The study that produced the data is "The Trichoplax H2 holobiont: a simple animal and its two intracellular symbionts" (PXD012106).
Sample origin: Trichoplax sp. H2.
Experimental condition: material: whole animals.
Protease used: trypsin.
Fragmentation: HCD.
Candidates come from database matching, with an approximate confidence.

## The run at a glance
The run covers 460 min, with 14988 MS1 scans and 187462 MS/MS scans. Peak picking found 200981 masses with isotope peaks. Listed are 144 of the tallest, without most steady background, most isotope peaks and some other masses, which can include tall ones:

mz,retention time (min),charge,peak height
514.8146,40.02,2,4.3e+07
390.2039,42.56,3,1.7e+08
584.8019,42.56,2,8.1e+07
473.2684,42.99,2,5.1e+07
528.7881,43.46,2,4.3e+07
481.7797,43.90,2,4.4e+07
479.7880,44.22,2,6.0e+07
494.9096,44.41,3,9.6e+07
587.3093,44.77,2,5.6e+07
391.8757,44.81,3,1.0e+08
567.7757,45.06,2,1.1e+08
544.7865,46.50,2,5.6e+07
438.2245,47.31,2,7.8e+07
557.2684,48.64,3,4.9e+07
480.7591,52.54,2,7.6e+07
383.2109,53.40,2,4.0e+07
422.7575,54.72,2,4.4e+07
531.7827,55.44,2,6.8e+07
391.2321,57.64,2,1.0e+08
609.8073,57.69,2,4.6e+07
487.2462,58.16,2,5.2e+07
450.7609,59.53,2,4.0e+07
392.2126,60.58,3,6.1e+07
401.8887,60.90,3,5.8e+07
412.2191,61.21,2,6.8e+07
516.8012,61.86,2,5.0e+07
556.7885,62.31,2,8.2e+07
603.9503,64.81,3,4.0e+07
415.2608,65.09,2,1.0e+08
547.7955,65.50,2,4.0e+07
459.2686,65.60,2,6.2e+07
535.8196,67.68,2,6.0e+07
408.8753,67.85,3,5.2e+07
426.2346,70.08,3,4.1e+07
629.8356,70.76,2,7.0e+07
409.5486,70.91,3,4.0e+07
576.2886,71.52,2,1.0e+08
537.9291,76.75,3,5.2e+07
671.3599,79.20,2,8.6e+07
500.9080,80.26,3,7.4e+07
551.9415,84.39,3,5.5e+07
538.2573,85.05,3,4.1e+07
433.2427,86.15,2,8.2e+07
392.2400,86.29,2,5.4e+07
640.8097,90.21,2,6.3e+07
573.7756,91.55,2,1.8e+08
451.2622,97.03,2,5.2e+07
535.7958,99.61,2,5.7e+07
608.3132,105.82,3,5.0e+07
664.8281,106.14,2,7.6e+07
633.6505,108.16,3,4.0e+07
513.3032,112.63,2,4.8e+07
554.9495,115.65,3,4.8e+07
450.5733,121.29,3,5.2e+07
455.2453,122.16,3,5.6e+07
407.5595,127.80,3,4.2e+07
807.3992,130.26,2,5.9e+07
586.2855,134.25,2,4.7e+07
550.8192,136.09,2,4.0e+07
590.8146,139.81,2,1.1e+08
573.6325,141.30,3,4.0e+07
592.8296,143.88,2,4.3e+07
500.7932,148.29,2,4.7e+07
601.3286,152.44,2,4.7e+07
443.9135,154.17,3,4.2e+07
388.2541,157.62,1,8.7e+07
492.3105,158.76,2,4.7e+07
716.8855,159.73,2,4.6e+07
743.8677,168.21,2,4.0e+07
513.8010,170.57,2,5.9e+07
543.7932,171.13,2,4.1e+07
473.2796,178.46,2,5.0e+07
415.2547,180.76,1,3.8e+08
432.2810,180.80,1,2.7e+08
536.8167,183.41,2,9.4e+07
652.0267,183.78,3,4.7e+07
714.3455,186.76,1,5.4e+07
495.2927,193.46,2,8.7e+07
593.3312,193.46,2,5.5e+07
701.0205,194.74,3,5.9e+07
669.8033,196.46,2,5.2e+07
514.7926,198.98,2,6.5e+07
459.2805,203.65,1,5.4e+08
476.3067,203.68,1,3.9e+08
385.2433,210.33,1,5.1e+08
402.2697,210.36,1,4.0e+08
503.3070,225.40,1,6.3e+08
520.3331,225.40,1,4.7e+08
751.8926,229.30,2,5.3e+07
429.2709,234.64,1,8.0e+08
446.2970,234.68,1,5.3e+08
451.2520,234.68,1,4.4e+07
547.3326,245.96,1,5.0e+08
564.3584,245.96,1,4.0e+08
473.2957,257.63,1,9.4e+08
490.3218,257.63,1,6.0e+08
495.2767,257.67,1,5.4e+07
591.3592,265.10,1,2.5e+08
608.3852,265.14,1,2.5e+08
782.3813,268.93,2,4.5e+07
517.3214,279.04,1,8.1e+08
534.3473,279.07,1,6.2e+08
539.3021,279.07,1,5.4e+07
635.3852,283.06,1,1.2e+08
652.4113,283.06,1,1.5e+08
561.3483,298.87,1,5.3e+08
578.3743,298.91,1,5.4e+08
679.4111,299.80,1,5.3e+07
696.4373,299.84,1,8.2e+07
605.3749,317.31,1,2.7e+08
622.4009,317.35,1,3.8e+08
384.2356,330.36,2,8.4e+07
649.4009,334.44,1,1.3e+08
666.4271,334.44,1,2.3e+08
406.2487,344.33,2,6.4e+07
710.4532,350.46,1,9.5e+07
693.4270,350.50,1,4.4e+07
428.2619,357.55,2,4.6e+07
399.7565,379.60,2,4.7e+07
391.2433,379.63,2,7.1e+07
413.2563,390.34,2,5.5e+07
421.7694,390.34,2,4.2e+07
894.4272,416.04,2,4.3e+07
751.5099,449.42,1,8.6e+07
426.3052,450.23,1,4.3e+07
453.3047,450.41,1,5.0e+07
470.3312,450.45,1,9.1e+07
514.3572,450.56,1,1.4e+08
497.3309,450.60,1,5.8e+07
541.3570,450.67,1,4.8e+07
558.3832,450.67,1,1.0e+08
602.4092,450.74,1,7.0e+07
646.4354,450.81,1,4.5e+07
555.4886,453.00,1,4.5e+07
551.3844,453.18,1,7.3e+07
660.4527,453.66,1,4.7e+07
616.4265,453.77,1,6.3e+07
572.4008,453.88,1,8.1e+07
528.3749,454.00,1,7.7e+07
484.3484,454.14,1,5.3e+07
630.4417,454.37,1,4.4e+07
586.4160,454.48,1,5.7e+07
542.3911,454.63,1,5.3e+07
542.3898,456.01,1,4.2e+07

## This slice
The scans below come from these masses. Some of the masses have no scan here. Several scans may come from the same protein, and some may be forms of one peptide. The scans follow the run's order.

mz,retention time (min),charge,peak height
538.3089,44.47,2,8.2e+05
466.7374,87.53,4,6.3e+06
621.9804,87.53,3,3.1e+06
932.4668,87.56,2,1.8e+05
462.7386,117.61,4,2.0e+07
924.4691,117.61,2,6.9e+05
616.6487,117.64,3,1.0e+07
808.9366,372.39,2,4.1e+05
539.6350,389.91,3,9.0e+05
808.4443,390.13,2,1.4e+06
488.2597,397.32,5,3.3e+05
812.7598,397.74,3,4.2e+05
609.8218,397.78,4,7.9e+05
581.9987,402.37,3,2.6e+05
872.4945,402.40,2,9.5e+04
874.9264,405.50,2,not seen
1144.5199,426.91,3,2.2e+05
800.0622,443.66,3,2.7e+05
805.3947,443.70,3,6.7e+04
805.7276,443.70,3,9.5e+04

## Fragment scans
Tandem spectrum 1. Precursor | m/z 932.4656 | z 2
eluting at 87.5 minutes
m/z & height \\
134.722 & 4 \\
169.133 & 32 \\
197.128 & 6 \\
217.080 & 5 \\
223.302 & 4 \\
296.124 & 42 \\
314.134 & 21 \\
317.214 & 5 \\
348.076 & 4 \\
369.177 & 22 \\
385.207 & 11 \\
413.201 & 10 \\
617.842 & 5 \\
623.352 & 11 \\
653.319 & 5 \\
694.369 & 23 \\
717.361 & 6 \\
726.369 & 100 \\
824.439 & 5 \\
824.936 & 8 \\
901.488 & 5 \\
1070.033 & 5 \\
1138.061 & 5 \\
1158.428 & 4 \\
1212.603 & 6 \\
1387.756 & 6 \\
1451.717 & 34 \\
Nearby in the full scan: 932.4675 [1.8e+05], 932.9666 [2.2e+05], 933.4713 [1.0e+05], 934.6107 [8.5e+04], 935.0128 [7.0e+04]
Matched peaks:
623.352	y5
1451.717	y13
726.369	y13++
824.439	y15++ +PV
217.080	b2 +DT
314.134	b3 +P
413.201	b4 +V
694.369	y13-CH4SO++
717.361	y13-H2O++
296.124	b3-H2O
385.207	a4
169.133	internal-PV-CO
197.128	internal-PV
369.177	internal-PGVD
824.936	y15++ 13C
Peptide call: DTPVPGVDQGM(+15.99)KPHELK - 90%

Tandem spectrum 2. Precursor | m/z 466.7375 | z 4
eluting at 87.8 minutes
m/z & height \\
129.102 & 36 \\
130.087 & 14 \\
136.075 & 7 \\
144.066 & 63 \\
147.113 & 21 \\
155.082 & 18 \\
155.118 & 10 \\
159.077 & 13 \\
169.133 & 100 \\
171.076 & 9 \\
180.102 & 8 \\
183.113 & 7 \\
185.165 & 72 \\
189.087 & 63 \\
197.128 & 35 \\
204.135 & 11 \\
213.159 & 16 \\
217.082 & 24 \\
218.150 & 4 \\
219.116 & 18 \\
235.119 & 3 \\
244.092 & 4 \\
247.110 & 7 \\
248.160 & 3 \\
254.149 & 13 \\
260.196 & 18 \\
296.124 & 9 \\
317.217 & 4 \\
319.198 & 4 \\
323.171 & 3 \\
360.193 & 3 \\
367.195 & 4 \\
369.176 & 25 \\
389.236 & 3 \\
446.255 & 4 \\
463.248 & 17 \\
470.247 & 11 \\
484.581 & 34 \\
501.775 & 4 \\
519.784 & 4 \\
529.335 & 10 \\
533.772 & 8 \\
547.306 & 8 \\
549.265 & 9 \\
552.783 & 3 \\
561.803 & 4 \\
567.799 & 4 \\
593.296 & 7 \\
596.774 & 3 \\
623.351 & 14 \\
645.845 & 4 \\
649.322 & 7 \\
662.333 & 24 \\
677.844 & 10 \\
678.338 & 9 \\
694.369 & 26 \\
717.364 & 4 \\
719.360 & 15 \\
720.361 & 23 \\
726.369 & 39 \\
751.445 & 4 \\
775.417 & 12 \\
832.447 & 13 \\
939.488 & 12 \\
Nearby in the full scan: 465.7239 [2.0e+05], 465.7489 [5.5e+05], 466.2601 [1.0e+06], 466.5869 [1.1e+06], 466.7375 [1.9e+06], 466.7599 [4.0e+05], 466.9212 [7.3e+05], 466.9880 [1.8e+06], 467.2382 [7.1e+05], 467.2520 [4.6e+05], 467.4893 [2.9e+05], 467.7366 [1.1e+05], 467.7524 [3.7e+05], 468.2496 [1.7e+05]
Same neutral mass as scan 1, in a different charge state and at about the same time. Recurring here: scan 1's b2, y5 and y13++.
Matched peaks:
147.113	y1 +K
260.196	y2 +L
389.236	y3 +E
623.351	y5 +PH
751.445	y6 +K
677.844	y12++
726.369	y13++ +P
484.581	y13+++
217.082	b2 +DT
129.102	y1-H2O
130.087	y1-NH3
533.772	y9-NH3++
645.845	y12-CH4SO++
694.369	y13-CH4SO++
717.364	y13-H2O++
296.124	b3-H2O
549.265	b6-H2O
189.087	a2
254.149	internal-VPG
369.176	internal-PGVD
Peptide call: DTPVPGVDQGM(+15.99)KPHELK - 99%

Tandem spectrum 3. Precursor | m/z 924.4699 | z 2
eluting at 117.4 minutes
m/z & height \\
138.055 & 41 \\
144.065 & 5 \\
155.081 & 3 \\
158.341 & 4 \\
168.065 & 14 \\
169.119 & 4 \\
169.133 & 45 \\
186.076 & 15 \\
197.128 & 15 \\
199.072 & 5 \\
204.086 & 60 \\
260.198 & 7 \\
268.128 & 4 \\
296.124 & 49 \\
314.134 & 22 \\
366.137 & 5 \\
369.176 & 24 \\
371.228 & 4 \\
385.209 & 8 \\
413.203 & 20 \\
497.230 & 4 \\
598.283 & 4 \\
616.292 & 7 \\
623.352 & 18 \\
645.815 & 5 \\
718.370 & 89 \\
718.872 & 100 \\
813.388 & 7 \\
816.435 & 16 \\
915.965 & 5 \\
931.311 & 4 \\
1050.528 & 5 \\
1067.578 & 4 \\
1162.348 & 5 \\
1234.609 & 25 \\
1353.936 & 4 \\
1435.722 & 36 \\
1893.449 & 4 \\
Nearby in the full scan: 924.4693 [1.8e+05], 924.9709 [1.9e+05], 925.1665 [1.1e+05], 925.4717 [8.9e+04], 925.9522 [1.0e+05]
Against scan 1, the neutral mass is about 15.99 Da lighter. Shared peaks include scan 1's b3, b4 and y5. Moved by the same mass, divided by the ion's charge: that scan's y13 to 1435.722, y13++ to 718.370, y15++ to 816.435.
Matched peaks:
260.198	y2 +LK
623.352	y5 +PHE
1067.578	y9
1435.722	y13
718.370	y13++
816.435	y15++ +PV
314.134	b3 +DTP
413.203	b4 +V
371.228	y3-H2O
1050.528	y9-NH3
199.072	b2-H2O
296.124	b3-H2O
385.209	a4
915.965	parent-NH3++
369.176	internal-PGVD
718.872	y13++ 13C
Peptide call: DTPVPGVDQGMKPHELK - 90%

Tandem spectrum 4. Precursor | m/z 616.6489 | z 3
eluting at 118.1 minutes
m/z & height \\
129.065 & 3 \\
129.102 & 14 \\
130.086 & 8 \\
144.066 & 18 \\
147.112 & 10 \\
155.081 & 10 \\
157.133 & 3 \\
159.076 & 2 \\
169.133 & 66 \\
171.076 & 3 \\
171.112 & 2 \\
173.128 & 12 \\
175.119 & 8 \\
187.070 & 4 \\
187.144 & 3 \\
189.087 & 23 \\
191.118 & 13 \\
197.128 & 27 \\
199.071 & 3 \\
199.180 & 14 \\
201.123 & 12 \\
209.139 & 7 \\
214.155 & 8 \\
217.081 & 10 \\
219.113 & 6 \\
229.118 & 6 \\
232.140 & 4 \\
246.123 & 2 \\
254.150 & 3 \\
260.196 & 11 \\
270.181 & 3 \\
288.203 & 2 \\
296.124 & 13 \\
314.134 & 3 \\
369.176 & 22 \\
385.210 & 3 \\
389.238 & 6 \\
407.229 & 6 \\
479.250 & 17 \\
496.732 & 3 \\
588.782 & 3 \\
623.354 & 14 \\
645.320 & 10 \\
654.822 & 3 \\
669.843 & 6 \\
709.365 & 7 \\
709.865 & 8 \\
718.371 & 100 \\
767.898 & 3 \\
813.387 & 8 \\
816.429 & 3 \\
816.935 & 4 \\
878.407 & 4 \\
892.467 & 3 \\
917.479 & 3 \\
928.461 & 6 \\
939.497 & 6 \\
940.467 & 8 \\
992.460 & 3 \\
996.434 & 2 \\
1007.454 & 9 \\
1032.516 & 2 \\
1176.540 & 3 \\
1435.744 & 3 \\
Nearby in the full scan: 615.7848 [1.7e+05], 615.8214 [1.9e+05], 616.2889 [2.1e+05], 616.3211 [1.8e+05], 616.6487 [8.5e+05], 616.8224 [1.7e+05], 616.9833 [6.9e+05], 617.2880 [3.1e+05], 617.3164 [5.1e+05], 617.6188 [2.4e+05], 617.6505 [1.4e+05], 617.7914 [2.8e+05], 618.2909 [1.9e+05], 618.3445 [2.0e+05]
The same neutral mass as scan 3, in a different charge state. The peaks in common include that scan's b3, y2, y5, y13, y13++ and y15++.
Matched peaks:
147.112	y1 +K
260.196	y2 +L
389.238	y3 +E
623.354	y5 +PH
939.497	y8 +GMK
669.843	y12++
1435.744	y13 +P
718.371	y13++
767.898	y14++ +V
816.429	y15++ +P
217.081	b2 +DT
314.134	b3 +P
129.102	y1-H2O
130.086	y1-NH3
709.365	y13-H2O++
199.071	b2-H2O
296.124	b3-H2O
189.087	a2
254.150	internal-VPG
369.176	internal-PGVD
709.865	y13-H2O++ 13C
816.935	y15++ 13C
Peptide call: DTPVPGVDQGMKPHELK - 99%

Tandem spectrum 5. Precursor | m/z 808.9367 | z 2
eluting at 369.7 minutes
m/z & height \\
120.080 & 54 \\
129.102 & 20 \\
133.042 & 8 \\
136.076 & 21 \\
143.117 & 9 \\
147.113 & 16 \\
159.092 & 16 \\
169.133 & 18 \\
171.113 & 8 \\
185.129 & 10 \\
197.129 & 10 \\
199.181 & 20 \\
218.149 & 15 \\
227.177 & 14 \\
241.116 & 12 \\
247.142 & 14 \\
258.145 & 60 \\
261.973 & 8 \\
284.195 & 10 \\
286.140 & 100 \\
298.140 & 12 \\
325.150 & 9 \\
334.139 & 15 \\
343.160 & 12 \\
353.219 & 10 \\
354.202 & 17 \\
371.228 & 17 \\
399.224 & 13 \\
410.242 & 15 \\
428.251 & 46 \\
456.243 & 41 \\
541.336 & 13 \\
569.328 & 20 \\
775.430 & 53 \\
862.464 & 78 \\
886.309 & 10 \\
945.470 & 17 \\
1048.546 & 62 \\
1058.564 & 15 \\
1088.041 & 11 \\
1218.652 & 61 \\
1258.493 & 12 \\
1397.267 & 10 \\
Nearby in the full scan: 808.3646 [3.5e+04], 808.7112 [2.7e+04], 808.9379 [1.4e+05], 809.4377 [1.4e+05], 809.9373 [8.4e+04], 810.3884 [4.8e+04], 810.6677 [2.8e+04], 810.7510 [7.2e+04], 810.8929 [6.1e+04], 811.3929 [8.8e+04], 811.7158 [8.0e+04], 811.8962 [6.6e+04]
Matched peaks:
147.113	y1 +K
218.149	y2 +A
775.430	y8
862.464	y9 +S
1048.546	y10 +W
1218.652	y12 +GL
286.140	b3 +N(+0.98)GL
399.224	b4 +L
456.243	b5 +G
569.328	b6 +L
129.102	y1-H2O
428.251	y4-NH3
258.145	a3
371.228	a4
541.336	a6
143.117	internal-GL-CO
171.113	internal-GL
185.129	internal-LA
199.181	internal-LL-CO
227.177	internal-LL
284.195	internal-GLL
159.092	Imm-W
Peptide call: N(+0.98)GLLGLWSGTTANLAK - 98%

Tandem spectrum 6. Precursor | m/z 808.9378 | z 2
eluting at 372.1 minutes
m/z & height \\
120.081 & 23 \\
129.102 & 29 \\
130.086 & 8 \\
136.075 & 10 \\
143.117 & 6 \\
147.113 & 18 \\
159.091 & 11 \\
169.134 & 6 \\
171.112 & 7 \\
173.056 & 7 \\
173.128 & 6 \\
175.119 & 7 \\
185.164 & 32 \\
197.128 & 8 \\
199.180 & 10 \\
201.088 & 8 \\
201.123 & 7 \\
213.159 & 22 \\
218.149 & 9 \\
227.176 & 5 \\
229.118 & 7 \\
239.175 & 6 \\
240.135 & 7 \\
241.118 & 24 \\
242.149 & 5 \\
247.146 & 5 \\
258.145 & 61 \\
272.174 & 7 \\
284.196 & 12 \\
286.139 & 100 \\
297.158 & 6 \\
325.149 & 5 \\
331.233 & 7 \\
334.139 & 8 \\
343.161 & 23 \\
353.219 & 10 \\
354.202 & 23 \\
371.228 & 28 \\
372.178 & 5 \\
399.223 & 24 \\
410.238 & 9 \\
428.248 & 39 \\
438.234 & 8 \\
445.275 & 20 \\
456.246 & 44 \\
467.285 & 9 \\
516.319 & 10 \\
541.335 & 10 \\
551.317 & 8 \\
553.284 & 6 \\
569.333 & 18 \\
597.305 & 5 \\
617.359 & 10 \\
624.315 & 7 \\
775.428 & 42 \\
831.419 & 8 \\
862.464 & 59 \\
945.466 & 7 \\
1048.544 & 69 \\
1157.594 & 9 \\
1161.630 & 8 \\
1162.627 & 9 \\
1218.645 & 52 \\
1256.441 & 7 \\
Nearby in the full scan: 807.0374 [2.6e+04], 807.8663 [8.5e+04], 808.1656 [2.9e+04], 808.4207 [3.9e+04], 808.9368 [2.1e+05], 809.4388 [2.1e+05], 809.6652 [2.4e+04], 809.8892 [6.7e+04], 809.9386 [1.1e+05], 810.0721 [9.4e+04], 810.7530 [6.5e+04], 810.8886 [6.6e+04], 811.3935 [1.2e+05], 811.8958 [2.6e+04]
The same precursor as scan 5, but 2 min later. The peaks in common include that scan's b5, b6, y1, y2, y8, y9, y10 and y12.
Matched peaks:
147.113	y1 +K
218.149	y2 +A
331.233	y3 +L
445.275	y4 +N
516.319	y5 +A
617.359	y6 +T
775.428	y8 +GT
862.464	y9 +S
1048.544	y10 +W
1161.630	y11 +L
1218.645	y12 +G
173.056	b2 +N(+0.98)G
286.139	b3 +L
399.223	b4 +L
456.246	b5 +G
569.333	b6 +L
129.102	y1-H2O
130.086	y1-NH3
201.123	y2-NH3
428.248	y4-NH3
438.234	b5-H2O
551.317	b6-H2O
258.145	a3
371.228	a4
541.335	a6
143.117	internal-GL-CO
171.112	internal-GL
199.180	internal-LL-CO
227.176	internal-LL
284.196	internal-GLL
159.091	Imm-W
1162.627	y11 13C
Peptide call: N(+0.98)GLLGLWSGTTANLAK - 99%

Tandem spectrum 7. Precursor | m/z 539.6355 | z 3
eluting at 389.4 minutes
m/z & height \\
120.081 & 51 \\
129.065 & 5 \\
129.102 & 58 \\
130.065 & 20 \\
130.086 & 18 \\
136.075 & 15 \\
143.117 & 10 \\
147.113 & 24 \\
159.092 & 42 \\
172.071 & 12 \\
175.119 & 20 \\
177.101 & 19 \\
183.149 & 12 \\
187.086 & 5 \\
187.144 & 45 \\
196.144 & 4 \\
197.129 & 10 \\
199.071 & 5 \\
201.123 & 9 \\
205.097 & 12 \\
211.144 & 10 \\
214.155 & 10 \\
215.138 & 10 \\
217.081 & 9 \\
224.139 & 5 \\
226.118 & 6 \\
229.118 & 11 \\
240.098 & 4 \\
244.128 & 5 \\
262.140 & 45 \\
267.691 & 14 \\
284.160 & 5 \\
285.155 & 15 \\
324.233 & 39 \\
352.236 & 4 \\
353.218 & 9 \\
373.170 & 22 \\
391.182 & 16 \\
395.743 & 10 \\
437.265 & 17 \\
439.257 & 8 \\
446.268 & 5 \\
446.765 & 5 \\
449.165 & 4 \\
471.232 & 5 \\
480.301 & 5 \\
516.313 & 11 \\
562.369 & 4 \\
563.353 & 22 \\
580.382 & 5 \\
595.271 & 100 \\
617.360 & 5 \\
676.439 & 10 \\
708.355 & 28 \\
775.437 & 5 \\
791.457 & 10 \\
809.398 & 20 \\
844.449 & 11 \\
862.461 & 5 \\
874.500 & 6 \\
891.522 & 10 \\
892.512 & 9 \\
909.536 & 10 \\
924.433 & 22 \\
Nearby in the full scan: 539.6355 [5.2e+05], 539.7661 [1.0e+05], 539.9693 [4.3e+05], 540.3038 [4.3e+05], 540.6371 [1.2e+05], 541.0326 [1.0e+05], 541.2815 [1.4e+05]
Matched peaks:
147.113	y1 +K
516.313	y5
617.360	y6 +T
775.437	y8 +GT
862.461	y9 +S
172.071	b2 +NG
285.155	b3 +L
129.102	y1-H2O
130.086	y1-NH3
201.123	y2-NH3
844.449	y9-H2O
159.092	Imm-W
Peptide call: NGLLGLWSGTTANLAK with an M+1 precursor - 90%

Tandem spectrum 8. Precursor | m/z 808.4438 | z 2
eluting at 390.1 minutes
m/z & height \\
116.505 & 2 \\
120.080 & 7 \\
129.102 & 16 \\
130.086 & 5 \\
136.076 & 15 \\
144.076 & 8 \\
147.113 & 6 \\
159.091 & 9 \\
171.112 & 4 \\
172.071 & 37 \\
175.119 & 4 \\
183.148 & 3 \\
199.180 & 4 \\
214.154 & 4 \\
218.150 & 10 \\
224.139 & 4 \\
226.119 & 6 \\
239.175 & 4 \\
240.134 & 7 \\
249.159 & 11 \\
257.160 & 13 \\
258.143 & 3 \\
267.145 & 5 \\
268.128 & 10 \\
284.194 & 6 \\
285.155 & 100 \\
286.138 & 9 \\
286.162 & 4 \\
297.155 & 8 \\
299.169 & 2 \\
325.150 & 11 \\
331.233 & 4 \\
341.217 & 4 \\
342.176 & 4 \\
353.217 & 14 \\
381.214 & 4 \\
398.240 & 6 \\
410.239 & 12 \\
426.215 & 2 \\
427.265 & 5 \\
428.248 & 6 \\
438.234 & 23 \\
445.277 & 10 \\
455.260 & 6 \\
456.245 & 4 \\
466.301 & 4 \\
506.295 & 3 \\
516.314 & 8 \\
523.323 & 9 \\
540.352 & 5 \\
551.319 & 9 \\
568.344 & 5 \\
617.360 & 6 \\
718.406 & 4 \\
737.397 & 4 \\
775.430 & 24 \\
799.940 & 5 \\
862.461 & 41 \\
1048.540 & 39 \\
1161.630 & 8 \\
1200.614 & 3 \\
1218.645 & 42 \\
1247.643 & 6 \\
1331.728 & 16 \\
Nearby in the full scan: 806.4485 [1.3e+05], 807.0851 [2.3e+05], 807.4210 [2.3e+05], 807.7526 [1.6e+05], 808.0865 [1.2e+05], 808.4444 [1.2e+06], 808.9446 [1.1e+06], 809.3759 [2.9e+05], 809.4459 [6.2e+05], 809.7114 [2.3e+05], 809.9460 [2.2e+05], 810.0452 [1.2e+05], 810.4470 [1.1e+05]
Relative to scan 5, this peptide measures about 0.99 Da lighter. The peaks in common include that scan's y1, y2, y8, y9, y10 and y12. Shifted by that mass: that scan's b3 to 285.155, b4 to 398.240, b5 to 455.260, b6 to 568.344.
Matched peaks:
147.113	y1 +K
218.150	y2 +A
331.233	y3 +L
445.277	y4 +N
516.314	y5 +A
617.360	y6 +T
718.406	y7 +T
775.430	y8 +G
862.461	y9 +S
1048.540	y10 +W
1161.630	y11 +L
1218.645	y12 +G
1331.728	y13 +L
172.071	b2 +NG
285.155	b3 +L
398.240	b4 +L
455.260	b5 +G
568.344	b6 +L
129.102	y1-H2O
130.086	y1-NH3
427.265	y4-H2O
428.248	y4-NH3
267.145	b3-H2O
268.128	b3-NH3
381.214	b4-NH3
438.234	b5-NH3
551.319	b6-NH3
737.397	b7-NH3
144.076	a2
257.160	a3
540.352	a6
171.112	internal-GL
284.194	internal-GLL
299.169	internal-ANL
341.217	internal-GLLG
159.091	Imm-W
Peptide call: NGLLGLWSGTTANLAK - 99%

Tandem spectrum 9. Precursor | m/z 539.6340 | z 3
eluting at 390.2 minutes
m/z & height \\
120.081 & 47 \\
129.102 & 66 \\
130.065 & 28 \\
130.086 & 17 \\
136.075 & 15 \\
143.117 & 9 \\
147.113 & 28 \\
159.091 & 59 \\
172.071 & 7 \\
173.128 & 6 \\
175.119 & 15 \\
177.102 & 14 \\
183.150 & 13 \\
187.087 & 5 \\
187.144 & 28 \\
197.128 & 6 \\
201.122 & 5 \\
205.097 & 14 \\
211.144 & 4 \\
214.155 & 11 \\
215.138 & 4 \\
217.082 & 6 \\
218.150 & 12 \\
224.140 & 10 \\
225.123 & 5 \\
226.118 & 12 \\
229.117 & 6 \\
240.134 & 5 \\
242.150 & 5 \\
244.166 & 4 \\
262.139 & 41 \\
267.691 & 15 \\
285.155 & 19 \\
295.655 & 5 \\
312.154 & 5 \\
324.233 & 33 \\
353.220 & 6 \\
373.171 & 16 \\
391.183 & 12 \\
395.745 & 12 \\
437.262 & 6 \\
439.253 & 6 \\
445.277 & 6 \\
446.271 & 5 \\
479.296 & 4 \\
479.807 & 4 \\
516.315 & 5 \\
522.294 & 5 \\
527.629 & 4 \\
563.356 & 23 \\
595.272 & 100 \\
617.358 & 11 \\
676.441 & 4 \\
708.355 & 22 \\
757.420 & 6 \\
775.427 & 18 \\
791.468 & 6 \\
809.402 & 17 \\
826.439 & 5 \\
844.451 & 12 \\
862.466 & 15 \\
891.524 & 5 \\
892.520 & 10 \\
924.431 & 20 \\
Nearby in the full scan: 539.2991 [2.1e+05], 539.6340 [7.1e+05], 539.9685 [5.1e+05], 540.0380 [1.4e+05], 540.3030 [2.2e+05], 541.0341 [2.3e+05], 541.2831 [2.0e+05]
Matched peaks:
147.113	y1 +K
218.150	y2 +A
445.277	y4 +NL
516.315	y5 +A
617.358	y6 +T
775.427	y8 +GT
862.466	y9 +S
172.071	b2 +NG
285.155	b3 +L
129.102	y1-H2O
130.086	y1-NH3
201.122	y2-NH3
757.420	y8-H2O
844.451	y9-H2O
159.091	Imm-W
Peptide call: NGLLGLWSGTTANLAK with an M+1 precursor - 99%

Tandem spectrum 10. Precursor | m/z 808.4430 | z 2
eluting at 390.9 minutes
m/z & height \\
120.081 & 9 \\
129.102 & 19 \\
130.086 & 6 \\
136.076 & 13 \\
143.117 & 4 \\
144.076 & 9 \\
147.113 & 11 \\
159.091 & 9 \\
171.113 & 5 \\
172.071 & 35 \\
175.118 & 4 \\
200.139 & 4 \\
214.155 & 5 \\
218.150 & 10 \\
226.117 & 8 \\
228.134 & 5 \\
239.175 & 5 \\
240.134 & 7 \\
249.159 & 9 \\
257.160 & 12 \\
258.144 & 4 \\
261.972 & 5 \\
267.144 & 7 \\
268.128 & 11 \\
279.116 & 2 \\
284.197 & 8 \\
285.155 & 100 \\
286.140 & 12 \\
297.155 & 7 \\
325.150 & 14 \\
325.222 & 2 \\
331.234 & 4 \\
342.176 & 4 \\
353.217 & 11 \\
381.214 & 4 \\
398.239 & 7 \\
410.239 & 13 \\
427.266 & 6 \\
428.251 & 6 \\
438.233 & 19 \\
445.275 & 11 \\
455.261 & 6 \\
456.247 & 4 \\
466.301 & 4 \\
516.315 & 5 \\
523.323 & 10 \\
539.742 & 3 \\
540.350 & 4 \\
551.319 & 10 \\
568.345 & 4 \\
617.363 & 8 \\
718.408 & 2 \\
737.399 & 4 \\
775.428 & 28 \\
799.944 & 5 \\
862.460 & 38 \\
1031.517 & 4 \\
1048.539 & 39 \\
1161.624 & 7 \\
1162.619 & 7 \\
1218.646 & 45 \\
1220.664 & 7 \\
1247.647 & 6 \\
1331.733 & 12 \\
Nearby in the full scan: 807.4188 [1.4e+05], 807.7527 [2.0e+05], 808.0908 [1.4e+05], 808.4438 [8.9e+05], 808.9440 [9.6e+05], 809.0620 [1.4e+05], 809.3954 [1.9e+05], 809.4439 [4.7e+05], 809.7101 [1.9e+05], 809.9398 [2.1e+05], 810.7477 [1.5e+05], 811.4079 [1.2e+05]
Same precursor as scan 8. Recurring here: that scan's y6, y7, y8, y9, y10, y11, y12 and y13.
Matched peaks:
147.113	y1 +K
218.150	y2 +A
331.234	y3 +L
445.275	y4 +N
516.315	y5 +A
617.363	y6 +T
718.408	y7 +T
775.428	y8 +G
862.460	y9 +S
1048.539	y10 +W
1161.624	y11 +L
1218.646	y12 +G
1331.733	y13 +L
172.071	b2 +NG
285.155	b3 +L
398.239	b4 +L
455.261	b5 +G
568.345	b6 +L
129.102	y1-H2O
130.086	y1-NH3
200.139	y2-H2O
427.266	y4-H2O
428.251	y4-NH3
1031.517	y10-NH3
267.144	b3-H2O
268.128	b3-NH3
381.214	b4-NH3
438.233	b5-NH3
551.319	b6-NH3
737.399	b7-NH3
144.076	a2
257.160	a3
540.350	a6
143.117	internal-GL-CO
171.113	internal-GL
228.134	internal-NL
284.197	internal-GLL
159.091	Imm-W
1162.619	y11 13C
Peptide call: NGLLGLWSGTTANLAK - 99%

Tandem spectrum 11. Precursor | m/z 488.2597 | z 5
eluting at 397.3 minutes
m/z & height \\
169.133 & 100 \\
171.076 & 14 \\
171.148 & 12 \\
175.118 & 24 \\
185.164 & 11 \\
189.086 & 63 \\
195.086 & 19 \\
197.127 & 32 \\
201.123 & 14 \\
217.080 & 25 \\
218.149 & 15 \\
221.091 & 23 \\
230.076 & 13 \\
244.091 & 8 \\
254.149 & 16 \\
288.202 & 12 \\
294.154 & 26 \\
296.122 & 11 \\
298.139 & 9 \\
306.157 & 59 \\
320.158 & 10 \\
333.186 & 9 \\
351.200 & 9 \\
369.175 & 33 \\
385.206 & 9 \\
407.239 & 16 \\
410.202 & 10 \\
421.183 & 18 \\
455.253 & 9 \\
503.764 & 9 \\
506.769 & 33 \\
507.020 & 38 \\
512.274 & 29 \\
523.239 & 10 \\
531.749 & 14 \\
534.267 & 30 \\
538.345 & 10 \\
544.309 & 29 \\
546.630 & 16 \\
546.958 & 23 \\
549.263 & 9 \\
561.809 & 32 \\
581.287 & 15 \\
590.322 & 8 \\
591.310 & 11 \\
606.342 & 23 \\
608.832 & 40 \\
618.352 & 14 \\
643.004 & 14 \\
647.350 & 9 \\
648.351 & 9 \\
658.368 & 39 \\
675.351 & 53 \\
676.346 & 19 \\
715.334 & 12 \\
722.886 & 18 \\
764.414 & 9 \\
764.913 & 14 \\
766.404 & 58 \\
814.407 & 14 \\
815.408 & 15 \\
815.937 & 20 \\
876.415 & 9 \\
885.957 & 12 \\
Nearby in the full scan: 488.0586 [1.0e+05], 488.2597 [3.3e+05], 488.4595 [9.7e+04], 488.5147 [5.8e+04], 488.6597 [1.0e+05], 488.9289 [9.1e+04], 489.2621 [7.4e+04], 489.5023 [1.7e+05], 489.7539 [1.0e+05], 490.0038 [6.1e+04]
Matched peaks:
218.149	y2 +AK
606.342	y10++
764.414	y13++ +GMK
885.957	y15++ +DQ
643.004	y17+++ +GV
675.351	y18+++ +P
217.080	b2 +DT
201.123	y2-NH3
590.322	y5-NH3
296.122	b3-H2O
549.263	b6-H2O
189.086	a2
764.913	y13++ 13C
Peptide call: DTPVPGVDQGMKPHELKEFLAK with an M+1 precursor - 85%

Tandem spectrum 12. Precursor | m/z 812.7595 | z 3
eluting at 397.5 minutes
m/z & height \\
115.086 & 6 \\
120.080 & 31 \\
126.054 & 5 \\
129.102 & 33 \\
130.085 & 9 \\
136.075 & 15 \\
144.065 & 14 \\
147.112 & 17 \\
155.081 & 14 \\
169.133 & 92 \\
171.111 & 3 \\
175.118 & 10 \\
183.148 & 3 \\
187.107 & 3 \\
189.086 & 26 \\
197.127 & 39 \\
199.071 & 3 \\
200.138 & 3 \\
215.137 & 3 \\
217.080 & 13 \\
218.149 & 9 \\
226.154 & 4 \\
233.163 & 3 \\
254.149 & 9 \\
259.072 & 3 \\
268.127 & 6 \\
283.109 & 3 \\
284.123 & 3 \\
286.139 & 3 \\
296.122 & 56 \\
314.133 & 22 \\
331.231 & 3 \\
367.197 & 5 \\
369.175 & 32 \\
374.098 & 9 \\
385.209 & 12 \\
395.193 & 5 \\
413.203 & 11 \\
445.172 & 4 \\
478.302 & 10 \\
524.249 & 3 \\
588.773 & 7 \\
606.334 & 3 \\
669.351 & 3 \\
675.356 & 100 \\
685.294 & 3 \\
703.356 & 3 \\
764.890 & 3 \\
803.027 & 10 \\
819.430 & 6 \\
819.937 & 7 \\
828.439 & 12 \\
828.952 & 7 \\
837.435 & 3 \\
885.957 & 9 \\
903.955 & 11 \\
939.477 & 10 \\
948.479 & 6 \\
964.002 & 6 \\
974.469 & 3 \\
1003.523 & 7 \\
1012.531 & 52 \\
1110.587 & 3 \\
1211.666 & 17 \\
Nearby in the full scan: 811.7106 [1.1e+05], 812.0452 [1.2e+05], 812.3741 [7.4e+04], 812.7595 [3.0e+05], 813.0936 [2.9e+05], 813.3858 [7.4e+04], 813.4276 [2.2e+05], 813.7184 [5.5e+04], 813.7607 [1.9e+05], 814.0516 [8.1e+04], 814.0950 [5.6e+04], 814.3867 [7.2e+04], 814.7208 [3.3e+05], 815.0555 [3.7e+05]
Relative to scan 3, this peptide measures about 588.33 Da heavier. Recurring here: that scan's b3 and b4. Shifted by that mass, divided by the ion's charge: that scan's y5 to 1211.666 (y10 here), y13++ to 1012.531 (y18++ here), y15++ to 1110.587 (y20++ here).
Matched peaks:
147.112	y1 +K
218.149	y2 +A
331.231	y3 +L
478.302	y4 +F
1211.666	y10
606.334	y10++
828.439	y14++
885.957	y15++ +D
964.002	y17++ +GV
1012.531	y18++ +P
1110.587	y20++ +PV
217.080	b2 +DT
314.133	b3 +P
413.203	b4 +V
129.102	y1-H2O
130.085	y1-NH3
200.138	y2-H2O
819.430	y14-H2O++
819.937	y14-NH3++
1003.523	y18-H2O++
199.071	b2-H2O
296.122	b3-H2O
395.193	b4-H2O
189.086	a2
286.139	a3
155.081	internal-PG
169.133	internal-PV-CO
197.127	internal-PV
226.154	internal-KP
254.149	internal-VPG
369.175	internal-PGVD
120.080	Imm-F
Peptide call: DTPVPGVDQGMKPHELKEFLAK - 99%

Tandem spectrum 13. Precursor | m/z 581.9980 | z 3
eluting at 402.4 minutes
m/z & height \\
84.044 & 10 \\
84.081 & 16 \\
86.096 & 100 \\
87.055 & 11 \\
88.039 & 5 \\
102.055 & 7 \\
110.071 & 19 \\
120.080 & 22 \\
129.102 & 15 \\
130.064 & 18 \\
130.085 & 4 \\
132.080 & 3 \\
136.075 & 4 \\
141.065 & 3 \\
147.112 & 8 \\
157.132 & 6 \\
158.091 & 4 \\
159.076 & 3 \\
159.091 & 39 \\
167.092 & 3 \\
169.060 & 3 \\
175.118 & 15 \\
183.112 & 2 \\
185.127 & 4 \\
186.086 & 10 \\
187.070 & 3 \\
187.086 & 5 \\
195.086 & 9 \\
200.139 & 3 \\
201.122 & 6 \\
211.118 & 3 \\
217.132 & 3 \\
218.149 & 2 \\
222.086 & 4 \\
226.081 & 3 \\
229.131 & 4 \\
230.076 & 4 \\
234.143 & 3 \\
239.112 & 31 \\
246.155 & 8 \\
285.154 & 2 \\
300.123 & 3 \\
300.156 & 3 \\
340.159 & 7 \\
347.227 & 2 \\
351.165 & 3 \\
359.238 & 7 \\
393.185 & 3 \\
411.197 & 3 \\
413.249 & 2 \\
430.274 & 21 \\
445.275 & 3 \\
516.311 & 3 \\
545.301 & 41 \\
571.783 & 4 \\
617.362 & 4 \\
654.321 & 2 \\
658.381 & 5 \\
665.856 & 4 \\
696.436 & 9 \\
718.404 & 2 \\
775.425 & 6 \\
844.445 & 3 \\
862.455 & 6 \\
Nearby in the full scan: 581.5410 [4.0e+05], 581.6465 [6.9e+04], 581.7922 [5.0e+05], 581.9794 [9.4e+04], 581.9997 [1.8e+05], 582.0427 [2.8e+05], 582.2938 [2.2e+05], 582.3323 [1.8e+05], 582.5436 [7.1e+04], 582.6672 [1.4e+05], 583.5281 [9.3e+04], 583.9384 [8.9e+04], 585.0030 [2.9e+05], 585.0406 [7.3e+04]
Against scan 8, the neutral mass is about 128.10 Da heavier. Shared peaks include scan 8's y1, y2, y4, y5, y6, y7, y8 and y9. Shifted by that mass: scan 8's b3 to 413.249 (b4 here), b6 to 696.436 (b7 here).
Matched peaks:
147.112	y1 +K
218.149	y2 +A
445.275	y4 +NL
516.311	y5 +A
617.362	y6 +T
718.404	y7 +T
775.425	y8 +G
862.455	y9 +S
413.249	b4
696.436	b7 +LGL
129.102	y1-H2O
130.085	y1-NH3
200.139	y2-H2O
201.122	y2-NH3
844.445	y9-H2O
285.154	internal-NGL
84.081	Imm-K-NH3
86.096	Imm-L/I
87.055	Imm-N
159.091	Imm-W
Peptide call: KNGLLGLWSGTTANLAK - 99%
Another precursor seems to contribute: THTALSGVAHNAFENDIDALAR/4 at m/z 581.54, with y1 175.118, b2 239.112, y2 246.155, b3 340.159, y3 359.238, b4 411.197, y4 430.274, y5 545.301, y6 658.381

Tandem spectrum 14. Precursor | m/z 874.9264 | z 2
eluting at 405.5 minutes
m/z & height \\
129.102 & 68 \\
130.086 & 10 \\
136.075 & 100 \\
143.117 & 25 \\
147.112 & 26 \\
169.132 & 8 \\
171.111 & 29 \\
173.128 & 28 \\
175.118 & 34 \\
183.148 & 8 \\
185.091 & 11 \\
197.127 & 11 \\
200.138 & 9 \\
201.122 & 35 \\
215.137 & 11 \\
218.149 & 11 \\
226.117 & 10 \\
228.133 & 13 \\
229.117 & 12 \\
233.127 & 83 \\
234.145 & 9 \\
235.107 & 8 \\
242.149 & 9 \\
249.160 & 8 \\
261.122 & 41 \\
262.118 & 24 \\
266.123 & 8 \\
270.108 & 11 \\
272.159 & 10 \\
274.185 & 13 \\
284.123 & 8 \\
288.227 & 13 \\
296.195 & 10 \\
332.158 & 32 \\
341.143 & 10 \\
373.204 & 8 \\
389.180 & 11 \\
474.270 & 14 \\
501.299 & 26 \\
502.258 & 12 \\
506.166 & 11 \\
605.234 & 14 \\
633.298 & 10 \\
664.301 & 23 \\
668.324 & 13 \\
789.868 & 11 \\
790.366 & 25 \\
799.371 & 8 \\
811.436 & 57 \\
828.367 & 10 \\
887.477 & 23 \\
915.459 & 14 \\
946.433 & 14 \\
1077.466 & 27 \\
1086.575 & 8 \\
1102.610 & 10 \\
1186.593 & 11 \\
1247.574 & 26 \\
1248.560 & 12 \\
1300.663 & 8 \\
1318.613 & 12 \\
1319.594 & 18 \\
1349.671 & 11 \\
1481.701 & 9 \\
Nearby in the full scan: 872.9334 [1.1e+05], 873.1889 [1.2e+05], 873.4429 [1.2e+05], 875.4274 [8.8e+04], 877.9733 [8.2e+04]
Matched peaks:
147.112	y1 +K
234.145	y2 +S
668.324	y6
799.371	y7 +M
946.433	y8 +F
1077.466	y9 +M
1247.574	y11 +GL
1318.613	y12 +A
1481.701	y13 +Y
789.868	y14++ +P
171.111	b2 +VA
502.258	b5 +PYA
129.102	y1-H2O
130.086	y1-NH3
143.117	a2
474.270	a5
242.149	internal-AGL
332.158	internal-APY
389.180	internal-PYAG
136.075	Imm-Y
Peptide call: VAPYAGLMFMSFEASK - 99%

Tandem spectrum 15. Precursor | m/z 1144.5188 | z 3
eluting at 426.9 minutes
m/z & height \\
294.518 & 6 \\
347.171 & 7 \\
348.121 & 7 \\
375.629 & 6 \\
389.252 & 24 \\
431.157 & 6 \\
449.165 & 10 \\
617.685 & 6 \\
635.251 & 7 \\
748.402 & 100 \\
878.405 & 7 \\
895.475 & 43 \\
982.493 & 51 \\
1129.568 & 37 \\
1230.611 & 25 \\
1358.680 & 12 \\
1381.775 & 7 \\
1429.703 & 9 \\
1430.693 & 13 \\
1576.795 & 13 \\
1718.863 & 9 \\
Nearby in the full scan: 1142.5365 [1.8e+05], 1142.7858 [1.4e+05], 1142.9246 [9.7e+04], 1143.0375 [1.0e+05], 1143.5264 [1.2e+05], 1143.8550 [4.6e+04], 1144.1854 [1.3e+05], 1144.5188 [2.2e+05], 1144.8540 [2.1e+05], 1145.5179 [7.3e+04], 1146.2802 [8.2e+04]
Matched peaks:
389.252	y3 +TIR
748.402	y6 +PFD
895.475	y7 +F
982.493	y8 +S
1129.568	y9 +F
1230.611	y10 +T
1358.680	y11 +Q
1429.703	y12 +A
1576.795	y13 +F
1718.863	y15 +AA
348.121	b3 +SEM
449.165	b4 +T
431.157	b4-H2O
347.171	internal-FAQ
635.251	internal-PM(+15.99)ENF
Peptide call: SEMTPM(+15.99)ENFIN(+0.98)GC(+57.02)LAAAFAQTFSFPFDTIR with an M+1 precursor - 75%; else SEMTPM(+15.99)EN(+0.98)FINGC(+57.02)LAAAFAQTFSFPFDTIR with an M+1 precursor - 15%

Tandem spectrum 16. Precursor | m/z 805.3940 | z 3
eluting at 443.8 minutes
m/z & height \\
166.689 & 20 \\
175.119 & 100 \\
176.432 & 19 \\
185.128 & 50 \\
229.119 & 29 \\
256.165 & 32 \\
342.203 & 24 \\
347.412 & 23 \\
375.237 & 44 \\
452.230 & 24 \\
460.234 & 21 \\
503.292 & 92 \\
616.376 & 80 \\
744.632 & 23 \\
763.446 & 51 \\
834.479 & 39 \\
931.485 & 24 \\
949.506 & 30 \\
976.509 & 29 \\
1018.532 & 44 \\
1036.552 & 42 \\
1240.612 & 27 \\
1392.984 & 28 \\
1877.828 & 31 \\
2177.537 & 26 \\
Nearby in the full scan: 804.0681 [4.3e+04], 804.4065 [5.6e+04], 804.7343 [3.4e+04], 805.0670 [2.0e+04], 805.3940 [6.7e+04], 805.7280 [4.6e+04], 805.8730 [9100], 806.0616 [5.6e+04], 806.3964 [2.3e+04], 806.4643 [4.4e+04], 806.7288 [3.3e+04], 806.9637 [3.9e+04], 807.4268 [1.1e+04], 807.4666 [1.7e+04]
Matched peaks:
175.119	y1 +R
375.237	y3 +TV
503.292	y4 +Q
616.376	y5 +I
763.446	y6 +F
834.479	y7 +A
949.506	y8 +D
1036.552	y9 +S
1240.612	y11 +GM(+15.99)
185.128	b2 +AL
256.165	b3 +A
931.485	y8-H2O
1018.532	y9-H2O
229.119	internal-VE
Peptide call: ALAGGGGVDVEFTGM(+15.99)SDAFIQTVR - 90%

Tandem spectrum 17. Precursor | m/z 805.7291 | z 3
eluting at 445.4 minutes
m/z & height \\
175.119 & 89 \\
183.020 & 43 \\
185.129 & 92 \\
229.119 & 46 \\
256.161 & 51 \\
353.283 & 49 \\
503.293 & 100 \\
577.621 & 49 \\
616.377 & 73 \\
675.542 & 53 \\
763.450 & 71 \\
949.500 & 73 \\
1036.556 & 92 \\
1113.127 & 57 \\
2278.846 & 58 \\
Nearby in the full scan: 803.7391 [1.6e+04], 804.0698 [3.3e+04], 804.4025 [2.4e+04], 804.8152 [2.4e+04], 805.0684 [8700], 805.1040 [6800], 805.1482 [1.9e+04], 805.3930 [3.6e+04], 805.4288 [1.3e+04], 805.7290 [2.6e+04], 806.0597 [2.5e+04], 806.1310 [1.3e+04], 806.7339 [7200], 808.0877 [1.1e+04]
Matched peaks:
175.119	y1 +R
503.293	y4 +QTV
616.377	y5 +I
763.450	y6 +F
949.500	y8 +DA
1036.556	y9 +S
185.129	b2 +AL
256.161	b3 +A
229.119	internal-VE
Peptide call: ALAGGGGVDVEFTGM(+15.99)SDAFIQTVR with an M+1 precursor - 90%

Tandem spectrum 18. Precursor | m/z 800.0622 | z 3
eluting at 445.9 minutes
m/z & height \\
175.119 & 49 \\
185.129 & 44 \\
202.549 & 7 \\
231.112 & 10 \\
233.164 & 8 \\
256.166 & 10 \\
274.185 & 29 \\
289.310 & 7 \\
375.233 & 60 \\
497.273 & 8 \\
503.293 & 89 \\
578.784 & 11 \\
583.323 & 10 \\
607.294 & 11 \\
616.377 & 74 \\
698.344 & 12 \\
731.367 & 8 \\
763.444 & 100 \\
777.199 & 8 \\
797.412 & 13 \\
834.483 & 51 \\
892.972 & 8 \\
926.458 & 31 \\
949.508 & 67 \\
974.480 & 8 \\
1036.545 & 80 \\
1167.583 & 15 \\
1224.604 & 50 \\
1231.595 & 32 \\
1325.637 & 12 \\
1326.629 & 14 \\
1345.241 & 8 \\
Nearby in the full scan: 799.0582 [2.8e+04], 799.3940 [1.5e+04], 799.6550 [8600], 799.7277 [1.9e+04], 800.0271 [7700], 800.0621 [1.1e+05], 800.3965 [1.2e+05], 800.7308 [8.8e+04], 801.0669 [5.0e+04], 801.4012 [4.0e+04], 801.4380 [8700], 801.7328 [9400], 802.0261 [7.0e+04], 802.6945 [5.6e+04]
Against scan 16, this peptide measures about 16.00 Da lighter. The peaks in common include scan 16's y1, y3, y4, y5, y6, y7, y8 and y9. Shifted by that mass: that scan's y11 to 1224.604.
Matched peaks:
175.119	y1 +R
274.185	y2 +V
375.233	y3 +T
503.293	y4 +Q
616.377	y5 +I
763.444	y6 +F
834.483	y7 +A
949.508	y8 +D
1036.545	y9 +S
1167.583	y10 +M
1224.604	y11 +G
185.129	b2 +AL
256.166	b3 +A
583.323	b8
698.344	b9 +D
797.412	b10 +V
926.458	b11 +E
1231.595	b14 +FTG
Peptide call: ALAGGGGVDVEFTGMSDAFIQTVR - 99%

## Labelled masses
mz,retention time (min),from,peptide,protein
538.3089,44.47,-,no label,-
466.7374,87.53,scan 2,DTPVPGVDQGM(+15.99)KPHELK,Solute carrier family 25 member 43 (B3RW99)
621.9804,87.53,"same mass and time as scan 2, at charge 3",DTPVPGVDQGM(+15.99)KPHELK,Solute carrier family 25 member 43 (B3RW99)
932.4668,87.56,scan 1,DTPVPGVDQGM(+15.99)KPHELK,Solute carrier family 25 member 43 (B3RW99)
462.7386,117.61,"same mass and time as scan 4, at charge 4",DTPVPGVDQGMKPHELK,Solute carrier family 25 member 43 (B3RW99)
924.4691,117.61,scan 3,DTPVPGVDQGMKPHELK,Solute carrier family 25 member 43 (B3RW99)
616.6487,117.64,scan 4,DTPVPGVDQGMKPHELK,Solute carrier family 25 member 43 (B3RW99)
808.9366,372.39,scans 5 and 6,N(+0.98)GLLGLWSGTTANLAK,Solute carrier family 25 member 43 (B3RW99)
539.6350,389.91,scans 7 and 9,NGLLGLWSGTTANLAK with an M+1 precursor,Solute carrier family 25 member 43 (B3RW99)
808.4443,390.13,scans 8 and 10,NGLLGLWSGTTANLAK,Solute carrier family 25 member 43 (B3RW99)
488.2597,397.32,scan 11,DTPVPGVDQGMKPHELKEFLAK with an M+1 precursor,Solute carrier family 25 member 43 (B3RW99)
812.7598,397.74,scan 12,DTPVPGVDQGMKPHELKEFLAK,Solute carrier family 25 member 43 (B3RW99)
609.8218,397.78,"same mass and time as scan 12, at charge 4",DTPVPGVDQGMKPHELKEFLAK,Solute carrier family 25 member 43 (B3RW99)
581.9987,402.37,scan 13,KNGLLGLWSGTTANLAK,Solute carrier family 25 member 43 (B3RW99)
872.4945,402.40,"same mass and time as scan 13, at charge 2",KNGLLGLWSGTTANLAK,Solute carrier family 25 member 43 (B3RW99)
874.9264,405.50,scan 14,VAPYAGLMFMSFEASK,Solute carrier family 25 member 43 (B3RW99)
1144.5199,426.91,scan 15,SEMTPM(+15.99)ENFIN(+0.98)GC(+57.02)LAAAFAQTFSFPFDTIR with an M+1 precursor (uncertain),Solute carrier family 25 member 43 (B3RW99)
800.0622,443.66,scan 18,ALAGGGGVDVEFTGMSDAFIQTVR,Solute carrier family 25 member 43 (B3RW99)
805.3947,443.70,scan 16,ALAGGGGVDVEFTGM(+15.99)SDAFIQTVR,Solute carrier family 25 member 43 (B3RW99)
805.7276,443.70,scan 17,ALAGGGGVDVEFTGM(+15.99)SDAFIQTVR with an M+1 precursor,Solute carrier family 25 member 43 (B3RW99)

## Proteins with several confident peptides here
- Scans 1, 2, 3, 4, 5, 6, 7, 8, 9, 10, 11, 12, 13, 14, 15, 16, 17 and 18: 7 peptides of Solute carrier family 25 member 43 (TRIADDRAFT_36034, B3RW99, Trichoplax adhaerens). These scans cover residues 199-228, 237-293 and 309-330 of its 333 residues.